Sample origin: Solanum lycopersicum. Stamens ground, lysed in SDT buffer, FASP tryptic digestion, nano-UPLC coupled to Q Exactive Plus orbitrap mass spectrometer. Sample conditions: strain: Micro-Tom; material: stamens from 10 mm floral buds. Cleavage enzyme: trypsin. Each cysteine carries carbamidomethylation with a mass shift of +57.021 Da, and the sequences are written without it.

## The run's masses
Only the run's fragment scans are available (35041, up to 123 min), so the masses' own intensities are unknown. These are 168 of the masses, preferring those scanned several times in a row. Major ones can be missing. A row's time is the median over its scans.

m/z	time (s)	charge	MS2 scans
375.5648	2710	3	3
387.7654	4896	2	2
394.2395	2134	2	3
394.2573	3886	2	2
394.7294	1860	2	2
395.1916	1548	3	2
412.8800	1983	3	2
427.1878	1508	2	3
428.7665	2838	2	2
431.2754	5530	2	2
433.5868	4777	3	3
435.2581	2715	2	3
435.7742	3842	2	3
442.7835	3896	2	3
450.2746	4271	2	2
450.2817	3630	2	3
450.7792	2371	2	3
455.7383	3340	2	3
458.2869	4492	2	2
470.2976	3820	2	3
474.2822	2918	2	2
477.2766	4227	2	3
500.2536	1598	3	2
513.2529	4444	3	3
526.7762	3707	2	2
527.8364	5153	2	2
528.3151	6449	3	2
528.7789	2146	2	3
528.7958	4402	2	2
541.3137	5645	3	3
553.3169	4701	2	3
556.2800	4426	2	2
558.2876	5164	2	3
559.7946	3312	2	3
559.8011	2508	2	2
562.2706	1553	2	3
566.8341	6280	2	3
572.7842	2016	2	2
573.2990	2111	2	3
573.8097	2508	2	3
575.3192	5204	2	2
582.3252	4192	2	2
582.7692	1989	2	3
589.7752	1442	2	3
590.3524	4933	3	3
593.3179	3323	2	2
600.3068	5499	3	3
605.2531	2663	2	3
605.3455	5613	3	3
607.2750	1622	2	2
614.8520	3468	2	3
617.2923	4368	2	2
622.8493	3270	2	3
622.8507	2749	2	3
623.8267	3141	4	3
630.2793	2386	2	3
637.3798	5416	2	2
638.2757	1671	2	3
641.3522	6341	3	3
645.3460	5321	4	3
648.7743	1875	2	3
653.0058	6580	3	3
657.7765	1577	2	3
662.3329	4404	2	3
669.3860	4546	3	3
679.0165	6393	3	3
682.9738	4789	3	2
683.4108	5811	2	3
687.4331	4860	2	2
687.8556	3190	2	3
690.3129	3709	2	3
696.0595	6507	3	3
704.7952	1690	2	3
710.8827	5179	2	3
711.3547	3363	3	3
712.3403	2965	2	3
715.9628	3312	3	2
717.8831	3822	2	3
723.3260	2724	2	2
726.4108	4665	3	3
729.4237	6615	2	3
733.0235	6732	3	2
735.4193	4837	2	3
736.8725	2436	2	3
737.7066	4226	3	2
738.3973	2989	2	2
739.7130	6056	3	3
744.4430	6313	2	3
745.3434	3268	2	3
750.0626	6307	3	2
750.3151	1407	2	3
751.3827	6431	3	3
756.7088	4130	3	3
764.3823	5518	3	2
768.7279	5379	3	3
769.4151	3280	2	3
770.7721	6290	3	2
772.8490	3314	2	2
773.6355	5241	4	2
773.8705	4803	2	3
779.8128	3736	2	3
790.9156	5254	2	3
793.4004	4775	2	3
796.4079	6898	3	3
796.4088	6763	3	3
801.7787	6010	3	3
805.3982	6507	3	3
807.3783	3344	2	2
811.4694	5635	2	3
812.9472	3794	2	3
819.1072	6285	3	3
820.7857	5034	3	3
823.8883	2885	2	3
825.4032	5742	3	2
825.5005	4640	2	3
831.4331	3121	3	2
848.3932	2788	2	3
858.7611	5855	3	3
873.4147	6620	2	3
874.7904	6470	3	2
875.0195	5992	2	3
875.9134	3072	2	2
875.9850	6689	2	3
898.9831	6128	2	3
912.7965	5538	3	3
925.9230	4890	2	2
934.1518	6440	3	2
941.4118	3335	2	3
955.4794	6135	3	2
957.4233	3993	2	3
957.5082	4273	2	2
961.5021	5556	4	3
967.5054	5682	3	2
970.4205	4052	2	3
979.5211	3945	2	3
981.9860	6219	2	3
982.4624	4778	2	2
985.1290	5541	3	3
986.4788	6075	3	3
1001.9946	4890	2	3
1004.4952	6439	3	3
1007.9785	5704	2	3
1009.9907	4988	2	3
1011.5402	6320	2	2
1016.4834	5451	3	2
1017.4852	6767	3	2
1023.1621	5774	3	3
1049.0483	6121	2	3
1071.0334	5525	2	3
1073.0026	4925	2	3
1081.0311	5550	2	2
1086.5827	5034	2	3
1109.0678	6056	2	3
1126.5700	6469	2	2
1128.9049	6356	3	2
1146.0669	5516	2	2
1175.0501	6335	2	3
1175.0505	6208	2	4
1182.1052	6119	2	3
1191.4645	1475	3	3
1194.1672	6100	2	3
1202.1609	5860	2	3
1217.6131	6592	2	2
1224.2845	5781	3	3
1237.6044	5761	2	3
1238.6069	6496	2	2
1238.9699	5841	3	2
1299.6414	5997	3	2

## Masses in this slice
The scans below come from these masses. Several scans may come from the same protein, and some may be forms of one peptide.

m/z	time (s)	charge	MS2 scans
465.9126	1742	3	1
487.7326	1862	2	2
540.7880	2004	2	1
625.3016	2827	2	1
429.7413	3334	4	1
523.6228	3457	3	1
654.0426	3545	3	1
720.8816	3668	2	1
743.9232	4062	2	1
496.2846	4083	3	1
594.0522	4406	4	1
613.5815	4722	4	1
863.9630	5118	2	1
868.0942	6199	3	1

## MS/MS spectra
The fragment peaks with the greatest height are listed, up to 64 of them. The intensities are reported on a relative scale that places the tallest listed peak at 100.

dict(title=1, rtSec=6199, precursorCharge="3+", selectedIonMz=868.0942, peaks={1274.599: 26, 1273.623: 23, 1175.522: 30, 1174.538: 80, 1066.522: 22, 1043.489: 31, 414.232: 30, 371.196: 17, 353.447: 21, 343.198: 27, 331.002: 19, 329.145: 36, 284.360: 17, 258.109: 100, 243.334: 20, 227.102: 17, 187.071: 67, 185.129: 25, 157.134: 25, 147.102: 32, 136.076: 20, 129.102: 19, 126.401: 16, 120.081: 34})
Best match: GEAIALGIAEMTTAVMGTCDHGVVAK - 60%; alternatively anything else - 40%
Fragment assignments: {"y1-H2O+": 129.102, "int AI-CO": 157.134, "int AI": 185.129, "b2+": 187.071, "b3+": 258.109, "a4+": 343.198, "b4+": 371.196, "y10+": 1043.489, "y11+": 1174.538, "y12+": 1273.623}

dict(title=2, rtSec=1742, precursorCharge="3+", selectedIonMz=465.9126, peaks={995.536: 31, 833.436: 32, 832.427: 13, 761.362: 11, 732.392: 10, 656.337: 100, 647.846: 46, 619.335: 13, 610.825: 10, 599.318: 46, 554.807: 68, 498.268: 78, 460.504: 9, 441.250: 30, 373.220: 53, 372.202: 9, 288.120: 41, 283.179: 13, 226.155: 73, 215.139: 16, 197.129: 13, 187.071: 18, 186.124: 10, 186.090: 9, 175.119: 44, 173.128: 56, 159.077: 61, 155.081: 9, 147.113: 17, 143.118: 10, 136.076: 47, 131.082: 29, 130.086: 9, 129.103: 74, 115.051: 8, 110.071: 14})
Best match: TGEIGGPKGPEPTR - 99%
Fragment assignments: {"int GG": 115.051, "a2+": 131.082, "int GP": 155.081, "b2+": 159.077, "y1+": 175.119, "int KG": 186.124, "int GE": 187.071, "int PK": 226.155, "int GPK": 283.179, "b3+": 288.120, "y3+": 373.220, "y8++": 441.250, "y10++": 498.268, "y11++": 554.807, "y5+": 599.318, "y12-NH3++": 610.825, "y12++": 619.335, "y13++": 647.846, "y6+": 656.337, "y10+": 995.536}

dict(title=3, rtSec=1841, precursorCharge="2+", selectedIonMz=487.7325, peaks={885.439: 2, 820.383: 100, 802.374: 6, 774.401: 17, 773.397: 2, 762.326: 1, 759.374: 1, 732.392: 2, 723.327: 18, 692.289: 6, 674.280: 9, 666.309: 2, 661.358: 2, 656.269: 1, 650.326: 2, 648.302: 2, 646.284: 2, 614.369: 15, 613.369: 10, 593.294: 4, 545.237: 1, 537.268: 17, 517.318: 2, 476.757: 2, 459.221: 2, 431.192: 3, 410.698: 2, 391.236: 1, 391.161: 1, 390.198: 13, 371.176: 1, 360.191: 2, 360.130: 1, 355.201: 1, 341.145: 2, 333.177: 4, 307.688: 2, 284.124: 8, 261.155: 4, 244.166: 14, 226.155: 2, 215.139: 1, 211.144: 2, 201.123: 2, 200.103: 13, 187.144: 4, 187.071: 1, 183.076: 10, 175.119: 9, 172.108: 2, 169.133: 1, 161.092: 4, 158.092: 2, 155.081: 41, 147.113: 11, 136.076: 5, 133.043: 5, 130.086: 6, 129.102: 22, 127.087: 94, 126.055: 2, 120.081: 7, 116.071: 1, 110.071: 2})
Best match: GPPGEFGGEK - 99%
Fragment assignments: {"imm(F)": 120.081, "a2+": 127.087, "y1-H2O+": 129.102, "y1-NH3+": 130.086, "y1+": 147.113, "b2+": 155.081, "int GE": 187.071, "int PGE": 284.124, "y3+": 333.177, "y4+": 390.198, "int GEFG": 391.161, "y8++": 410.698, "int PGEF": 431.192, "y9++": 459.221, "y5+": 537.268, "int PGEFGG": 545.237, "y6-H2O+": 648.302, "y6+": 666.309, "y7+": 723.327, "y8-H2O+": 802.374, "y8+": 820.383}

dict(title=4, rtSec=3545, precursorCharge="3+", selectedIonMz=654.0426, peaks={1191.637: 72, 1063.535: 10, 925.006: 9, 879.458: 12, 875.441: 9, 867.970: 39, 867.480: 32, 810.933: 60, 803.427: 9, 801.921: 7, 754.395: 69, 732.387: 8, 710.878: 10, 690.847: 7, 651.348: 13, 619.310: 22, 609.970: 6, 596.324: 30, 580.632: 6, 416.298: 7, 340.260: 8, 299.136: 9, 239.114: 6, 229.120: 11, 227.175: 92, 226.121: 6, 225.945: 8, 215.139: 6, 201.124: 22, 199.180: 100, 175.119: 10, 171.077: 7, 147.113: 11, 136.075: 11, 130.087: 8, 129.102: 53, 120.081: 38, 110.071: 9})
Best match: LLIISTQPYKEEEIRK - 99%
Fragment assignments: {"y1-H2O+": 129.102, "y1-NH3+": 130.087, "imm(Y)": 136.075, "y1+": 147.113, "a2+": 199.180, "int IS": 201.124, "int QP": 226.121, "b2+": 227.175, "b3+": 340.260, "y3+": 416.298, "y9++": 596.324, "y10-H2O++": 651.348, "y11++": 710.878, "y12++": 754.395, "y13-H2O++": 801.921, "y6+": 803.427, "y13++": 810.933, "y14++": 867.480, "y9+": 1191.637}

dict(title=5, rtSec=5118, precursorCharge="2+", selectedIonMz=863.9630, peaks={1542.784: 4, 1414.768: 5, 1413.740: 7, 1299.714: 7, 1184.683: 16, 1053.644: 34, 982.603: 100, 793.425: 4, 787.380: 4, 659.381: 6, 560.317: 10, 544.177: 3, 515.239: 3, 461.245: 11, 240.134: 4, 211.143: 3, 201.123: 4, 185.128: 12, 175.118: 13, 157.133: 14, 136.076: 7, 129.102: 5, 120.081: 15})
Best match: ALENDMAPILVVATNR - 99%
Fragment assignments: {"a2+": 157.133, "y1+": 175.118, "b2+": 185.128, "int PI": 211.143, "y4+": 461.245, "y5+": 560.317, "y6+": 659.381, "y9+": 982.603, "y10+": 1053.644, "y11+": 1184.683, "y12+": 1299.714, "y13+": 1413.740, "y14+": 1542.784}

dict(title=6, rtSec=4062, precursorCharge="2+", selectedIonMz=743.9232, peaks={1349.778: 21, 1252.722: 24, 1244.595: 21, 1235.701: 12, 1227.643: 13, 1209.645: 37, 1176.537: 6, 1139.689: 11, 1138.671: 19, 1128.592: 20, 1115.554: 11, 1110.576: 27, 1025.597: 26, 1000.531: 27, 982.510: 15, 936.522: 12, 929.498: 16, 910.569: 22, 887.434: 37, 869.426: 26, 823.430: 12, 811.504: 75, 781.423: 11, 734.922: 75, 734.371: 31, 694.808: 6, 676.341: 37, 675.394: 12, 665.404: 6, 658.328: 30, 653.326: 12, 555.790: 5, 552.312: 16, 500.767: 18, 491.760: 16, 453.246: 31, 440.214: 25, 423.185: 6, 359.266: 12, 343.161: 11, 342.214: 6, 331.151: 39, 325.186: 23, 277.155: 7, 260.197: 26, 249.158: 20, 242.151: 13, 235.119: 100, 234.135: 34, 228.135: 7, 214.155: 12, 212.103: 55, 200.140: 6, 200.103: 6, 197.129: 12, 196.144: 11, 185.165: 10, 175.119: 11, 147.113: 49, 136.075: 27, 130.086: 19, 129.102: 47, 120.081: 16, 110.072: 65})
Best match: HPNIDVPNLQVIK - 99%
Fragment assignments: {"imm(H)": 110.072, "y1-H2O+": 129.102, "y1-NH3+": 130.086, "y1+": 147.113, "int VP": 197.129, "int NI-CO": 200.140, "int PN": 212.103, "int LQ-CO": 214.155, "int NI": 228.135, "b2+": 235.119, "int LQ": 242.151, "y2+": 260.197, "int PNI": 325.186, "b3-H2O+": 331.151, "int NID": 343.161, "y3+": 359.266, "int PNID": 440.214, "int PNLQ": 453.246, "b9-H2O++": 491.760, "b9++": 500.767, "int PNLQV": 552.312, "b10-H2O++": 555.790, "b6-H2O+": 658.328, "y12++": 675.394, "b6+": 676.341, "parent-H2O++": 734.922, "y7+": 811.504, "b8-H2O+": 869.426, "b8+": 887.434, "y8+": 910.569, "b9-H2O+": 982.510, "b9+": 1000.531, "y9+": 1025.597, "b10-H2O+": 1110.576, "b10+": 1128.592, "y10+": 1138.671, "b11-H2O+": 1209.645, "b11+": 1227.643, "y11-NH3+": 1235.701, "y11+": 1252.722, "y12+": 1349.778}

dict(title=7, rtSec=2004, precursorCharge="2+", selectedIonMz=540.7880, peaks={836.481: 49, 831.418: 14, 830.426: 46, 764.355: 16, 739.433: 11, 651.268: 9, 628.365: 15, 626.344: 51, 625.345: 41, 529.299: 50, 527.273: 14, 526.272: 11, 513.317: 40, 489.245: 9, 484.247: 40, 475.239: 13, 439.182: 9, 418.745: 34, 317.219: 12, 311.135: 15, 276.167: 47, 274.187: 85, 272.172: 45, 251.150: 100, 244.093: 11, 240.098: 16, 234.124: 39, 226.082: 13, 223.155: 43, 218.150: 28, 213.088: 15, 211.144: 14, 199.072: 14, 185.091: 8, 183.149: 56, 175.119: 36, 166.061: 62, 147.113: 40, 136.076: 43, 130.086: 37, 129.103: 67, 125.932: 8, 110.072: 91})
Best match: LHSDVPDVAK - 99%
Fragment assignments: {"imm(H)": 110.072, "y1-H2O+": 129.103, "y1-NH3+": 130.086, "y1+": 147.113, "y2+": 218.150, "a2+": 223.155, "b2+": 251.150, "y3+": 317.219, "y9-H2O++": 475.239, "y9++": 484.247, "y5+": 529.299, "y6+": 628.365, "b7+": 764.355, "y8+": 830.426}

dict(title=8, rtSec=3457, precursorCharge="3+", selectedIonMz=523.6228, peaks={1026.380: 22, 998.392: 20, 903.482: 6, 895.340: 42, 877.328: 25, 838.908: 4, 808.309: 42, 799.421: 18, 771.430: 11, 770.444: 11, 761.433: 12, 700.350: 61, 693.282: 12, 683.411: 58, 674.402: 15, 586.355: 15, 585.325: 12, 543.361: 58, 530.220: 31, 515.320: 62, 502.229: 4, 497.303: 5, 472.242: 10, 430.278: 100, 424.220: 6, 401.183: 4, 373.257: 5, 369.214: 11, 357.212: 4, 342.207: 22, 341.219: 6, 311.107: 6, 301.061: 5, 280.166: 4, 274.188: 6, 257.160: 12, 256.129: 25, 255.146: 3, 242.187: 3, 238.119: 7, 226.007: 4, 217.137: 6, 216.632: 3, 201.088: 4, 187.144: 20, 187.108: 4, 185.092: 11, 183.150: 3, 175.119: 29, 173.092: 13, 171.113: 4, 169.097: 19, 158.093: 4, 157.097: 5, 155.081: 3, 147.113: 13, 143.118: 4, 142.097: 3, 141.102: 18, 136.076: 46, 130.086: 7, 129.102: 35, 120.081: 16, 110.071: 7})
Best match: KLDDLDVSPAPSALK - 99%
Fragment assignments: {"y1-H2O+": 129.102, "y1-NH3+": 130.086, "y1+": 147.113, "int SPA-H2O": 238.119, "b2+": 242.187, "int SPA": 256.129, "y7++": 342.207, "b3+": 357.212, "int PSAL": 369.214, "int PAPSA": 424.220, "b4+": 472.242, "y5-H2O+": 497.303, "y5+": 515.320, "b5+": 585.325, "y6+": 586.355, "y7+": 683.411, "b6+": 700.350, "y8+": 770.444, "a7+": 771.430, "b7+": 799.421}
Looks chimeric with: RDEEYDSMIGVVR (3+, m/z 523.58): y1+ 175.119, y2+ 274.188, y3+ 373.257, y4+ 430.278, b4+ 530.220, y5+ 543.361, y6+ 674.402, b5+ 693.282, y7+ 761.433, b6+ 808.309, b7+ 895.340, b8+ 1026.380

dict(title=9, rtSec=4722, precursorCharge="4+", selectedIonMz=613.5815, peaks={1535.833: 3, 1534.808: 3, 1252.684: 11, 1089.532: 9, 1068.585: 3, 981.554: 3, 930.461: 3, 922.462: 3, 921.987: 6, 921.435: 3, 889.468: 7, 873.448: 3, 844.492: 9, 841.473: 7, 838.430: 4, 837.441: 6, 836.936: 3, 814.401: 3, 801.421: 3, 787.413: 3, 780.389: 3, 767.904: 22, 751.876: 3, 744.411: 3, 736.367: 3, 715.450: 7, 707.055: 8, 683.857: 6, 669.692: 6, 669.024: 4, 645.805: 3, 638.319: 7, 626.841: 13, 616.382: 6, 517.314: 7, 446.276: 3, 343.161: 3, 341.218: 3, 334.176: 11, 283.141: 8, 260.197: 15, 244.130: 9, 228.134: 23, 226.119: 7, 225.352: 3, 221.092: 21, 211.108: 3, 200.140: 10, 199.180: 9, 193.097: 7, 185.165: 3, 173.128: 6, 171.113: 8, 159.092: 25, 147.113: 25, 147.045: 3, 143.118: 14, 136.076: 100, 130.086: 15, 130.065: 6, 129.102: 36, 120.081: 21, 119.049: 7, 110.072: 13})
Best match: YGILNLDKPANPSSHEVVAWIK - 99%
Fragment assignments: {"imm(H)": 110.072, "y1-H2O+": 129.102, "y1-NH3+": 130.086, "imm(Y)": 136.076, "int GI-CO": 143.118, "y1+": 147.113, "imm(W)": 159.092, "int GI": 171.113, "a2+": 193.097, "int LN-CO": 200.140, "b2+": 221.092, "int LN": 228.134, "int DK": 244.130, "y2+": 260.197, "int PAN": 283.141, "b3+": 334.176, "int ILN": 341.218, "int NLD": 343.161, "y3+": 446.276, "y4+": 517.314, "y5+": 616.382, "y11++": 626.841, "y18+++": 669.024, "y12++": 683.857, "y6+": 715.450, "y20+++": 744.411, "y14++": 767.904, "y7+": 844.492, "y16++": 889.468, "y8+": 981.554, "y9+": 1068.585, "y14+": 1534.808}

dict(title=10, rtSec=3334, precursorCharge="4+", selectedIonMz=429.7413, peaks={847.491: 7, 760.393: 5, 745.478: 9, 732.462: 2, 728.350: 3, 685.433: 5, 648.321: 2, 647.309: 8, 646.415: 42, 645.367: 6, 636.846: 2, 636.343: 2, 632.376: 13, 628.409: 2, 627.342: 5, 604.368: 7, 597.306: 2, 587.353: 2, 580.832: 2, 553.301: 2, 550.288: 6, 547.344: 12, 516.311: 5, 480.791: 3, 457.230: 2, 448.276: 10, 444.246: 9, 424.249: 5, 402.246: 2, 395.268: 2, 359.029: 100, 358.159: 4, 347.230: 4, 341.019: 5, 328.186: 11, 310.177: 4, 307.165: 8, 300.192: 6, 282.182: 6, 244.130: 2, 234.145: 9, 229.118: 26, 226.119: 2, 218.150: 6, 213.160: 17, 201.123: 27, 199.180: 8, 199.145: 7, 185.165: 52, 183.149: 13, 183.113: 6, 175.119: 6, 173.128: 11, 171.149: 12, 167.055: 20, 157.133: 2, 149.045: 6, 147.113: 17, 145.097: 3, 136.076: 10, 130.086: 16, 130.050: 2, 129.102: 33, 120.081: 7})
Best match: VEVVEEALDKSELKK - 99%
Fragment assignments: {"y1-H2O+": 129.102, "y1-NH3+": 130.086, "y1+": 147.113, "a2+": 201.123, "b2+": 229.118, "a3+": 300.192, "b3-H2O+": 310.177, "b3+": 328.186, "int VEE": 358.159, "y7++": 424.249, "int LDKS": 444.246, "int EVVE": 457.230, "y8++": 480.791, "y9++": 516.311, "y10++": 580.832, "y5+": 604.368, "y11-H2O++": 636.343, "y11-H2O++ iso1": 636.846, "y6+": 732.462, "y7+": 847.491}
Looks chimeric with: LVVVTLSK (2+, m/z 429.79): b2+ 213.160, y2+ 234.145, y3+ 347.230, y4+ 448.276, y5+ 547.344, y6+ 646.415

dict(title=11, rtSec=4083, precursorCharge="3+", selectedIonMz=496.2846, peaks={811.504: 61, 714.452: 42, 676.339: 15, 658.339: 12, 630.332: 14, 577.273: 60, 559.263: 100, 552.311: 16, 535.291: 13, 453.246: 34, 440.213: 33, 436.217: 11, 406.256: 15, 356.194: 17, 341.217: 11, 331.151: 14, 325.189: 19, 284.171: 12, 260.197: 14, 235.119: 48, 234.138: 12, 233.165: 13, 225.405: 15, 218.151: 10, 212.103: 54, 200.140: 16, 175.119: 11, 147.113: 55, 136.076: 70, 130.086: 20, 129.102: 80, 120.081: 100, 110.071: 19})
Same neutral mass as scan 6, at another charge and at about the same time. Recurring here: scan 6's b2+, b6+, y1+, y2+ and y7+.
Best match: HPNIDVPNLQVIK - 99%
Fragment assignments: {"imm(H)": 110.071, "y1-H2O+": 129.102, "y1-NH3+": 130.086, "y1+": 147.113, "int PN": 212.103, "b2+": 235.119, "y2+": 260.197, "int PNI": 325.189, "b3-H2O+": 331.151, "int LQV": 341.217, "int NLQ": 356.194, "y7++": 406.256, "int PNID": 440.213, "int PNLQ": 453.246, "int PNLQV": 552.311, "b5-H2O+": 559.263, "b5+": 577.273, "b6+": 676.339, "y6+": 714.452, "y7+": 811.504}

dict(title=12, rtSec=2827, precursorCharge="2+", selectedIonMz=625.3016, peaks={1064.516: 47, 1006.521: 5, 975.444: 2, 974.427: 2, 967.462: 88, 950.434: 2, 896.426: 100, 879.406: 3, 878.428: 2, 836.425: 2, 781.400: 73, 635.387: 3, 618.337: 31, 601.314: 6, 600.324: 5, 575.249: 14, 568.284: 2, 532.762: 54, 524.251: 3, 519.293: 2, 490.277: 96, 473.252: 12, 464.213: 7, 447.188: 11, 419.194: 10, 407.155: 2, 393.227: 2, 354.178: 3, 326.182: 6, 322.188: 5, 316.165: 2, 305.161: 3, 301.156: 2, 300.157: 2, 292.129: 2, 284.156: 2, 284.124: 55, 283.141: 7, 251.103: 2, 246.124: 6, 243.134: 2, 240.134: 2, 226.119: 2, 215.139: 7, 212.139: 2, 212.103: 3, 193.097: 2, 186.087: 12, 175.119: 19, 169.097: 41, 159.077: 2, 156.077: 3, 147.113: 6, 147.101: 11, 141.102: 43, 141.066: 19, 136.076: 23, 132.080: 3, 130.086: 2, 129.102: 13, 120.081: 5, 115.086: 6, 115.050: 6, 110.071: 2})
Best match: GGAPADYQPAFR - 99%
Fragment assignments: {"b2+": 115.050, "imm(F)": 120.081, "imm(Y)": 136.076, "int AP-CO": 141.102, "int AP": 169.097, "y1+": 175.119, "b3+": 186.087, "int QP": 226.119, "int APA": 240.134, "b4+": 283.141, "int PAD": 284.124, "int YQ": 292.129, "y2-NH3+": 305.161, "int PAF": 316.165, "y2+": 322.188, "a5+": 326.182, "b5+": 354.178, "y3+": 393.227, "int DYQ": 407.155, "int PADY": 447.188, "y4-NH3+": 473.252, "y4+": 490.277, "y9-NH3++": 524.251, "y9++": 532.762, "y10++": 568.284, "int PADYQ": 575.249, "y5-NH3+": 601.314, "y5+": 618.337, "y6+": 781.400, "y7-NH3+": 879.406, "y7+": 896.426, "y8-NH3+": 950.434, "y8+": 967.462, "y9+": 1064.516}

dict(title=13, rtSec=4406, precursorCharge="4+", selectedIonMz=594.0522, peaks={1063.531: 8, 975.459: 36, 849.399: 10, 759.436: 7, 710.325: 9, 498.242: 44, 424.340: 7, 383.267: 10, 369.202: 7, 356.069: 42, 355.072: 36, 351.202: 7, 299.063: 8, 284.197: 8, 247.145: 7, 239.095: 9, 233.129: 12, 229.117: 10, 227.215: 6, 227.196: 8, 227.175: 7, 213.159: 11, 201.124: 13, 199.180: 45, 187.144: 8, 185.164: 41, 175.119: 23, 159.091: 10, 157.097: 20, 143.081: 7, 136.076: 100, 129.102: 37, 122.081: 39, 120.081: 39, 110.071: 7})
Best match: none found

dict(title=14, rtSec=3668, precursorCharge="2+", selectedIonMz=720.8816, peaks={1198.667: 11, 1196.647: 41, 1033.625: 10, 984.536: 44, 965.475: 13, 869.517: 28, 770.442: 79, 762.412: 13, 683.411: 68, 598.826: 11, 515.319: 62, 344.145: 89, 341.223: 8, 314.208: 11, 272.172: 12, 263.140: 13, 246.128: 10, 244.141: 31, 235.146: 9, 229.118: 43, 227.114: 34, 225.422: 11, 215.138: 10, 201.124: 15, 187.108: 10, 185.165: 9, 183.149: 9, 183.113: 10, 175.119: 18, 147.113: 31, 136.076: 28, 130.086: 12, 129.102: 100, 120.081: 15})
Against scan 8, the neutral mass is about 128.10 Da lighter. Recurring here: scan 8's y1+, y5+, y7+ and y8+. Moved by the same mass: scan 8's b3+ to 229.118 (b2+ here), b4+ to 344.145 (b3+ here).
Best match: LDDLDVSPAPSALK - 99%
Fragment assignments: {"y1-H2O+": 129.102, "y1-NH3+": 130.086, "y1+": 147.113, "int VS": 187.108, "a2+": 201.124, "b2+": 229.118, "y3-NH3+": 314.208, "b3+": 344.145, "y5+": 515.319, "y7+": 683.411, "y8+": 770.442, "y9+": 869.517, "y10+": 984.536}

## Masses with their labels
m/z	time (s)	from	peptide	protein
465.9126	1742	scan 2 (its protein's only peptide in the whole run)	TGEIGGPKGPEPTR	Succinate dehydrogenase assembly factor 4, mitochondrial (A0A3Q7GAA4) (rests on one peptide)
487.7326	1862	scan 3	GPPGEFGGEK	Plectin/eS10 N-terminal domain-containing protein (A0A3Q7EPT6)
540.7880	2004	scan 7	LHSDVPDVAK	Uncharacterized protein (A0A3Q7F6H5)
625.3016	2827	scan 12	GGAPADYQPAFR	Plectin/eS10 N-terminal domain-containing protein (A0A3Q7EPT6)
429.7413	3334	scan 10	VEVVEEALDKSELKK	Uncharacterized protein (A0A3Q7F6H5)
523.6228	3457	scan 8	KLDDLDVSPAPSALK	Uncharacterized protein (A0A3Q7F6H5)
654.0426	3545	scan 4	LLIISTQPYKEEEIRK	RuvB-like helicase (A0A3Q7G4Q1)
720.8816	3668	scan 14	LDDLDVSPAPSALK	Uncharacterized protein (A0A3Q7F6H5)
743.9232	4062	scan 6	HPNIDVPNLQVIK	a variant or close relative of Plectin/eS10 N-terminal domain-containing protein (A0A3Q7EPT6)
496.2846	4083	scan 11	HPNIDVPNLQVIK	a variant or close relative of Plectin/eS10 N-terminal domain-containing protein (A0A3Q7EPT6)
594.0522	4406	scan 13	unassigned	-
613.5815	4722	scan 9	YGILNLDKPANPSSHEVVAWIK	Uncharacterized protein (A0A3Q7F6H5)
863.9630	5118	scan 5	ALENDMAPILVVATNR	RuvB-like helicase (A0A3Q7G4Q1)
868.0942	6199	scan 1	GEAIALGIAEMTTAVMGTCDHGVVAK (uncertain)	Uncharacterized protein (A0A3Q7F6H5), if the peptide is right

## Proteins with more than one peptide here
- Scans 3, 6, 11 and 12: 3 peptides of Plectin/eS10 N-terminal domain-containing protein (LOC101253133, A0A3Q7EPT6) or of its close relatives.
- Scans 4 and 5: 2 peptides of RuvB-like helicase (LOC101262595, A0A3Q7G4Q1). These scans cover residues 314-329 and 353-368 of its 469 residues.
- Scans 7, 8, 9, 10 and 14: 5 peptides of Uncharacterized protein (A0A3Q7F6H5). These scans cover residues 89-110, 159-168, 434-448 and 452-466 of its 553 residues. Scan 1 may belong here too.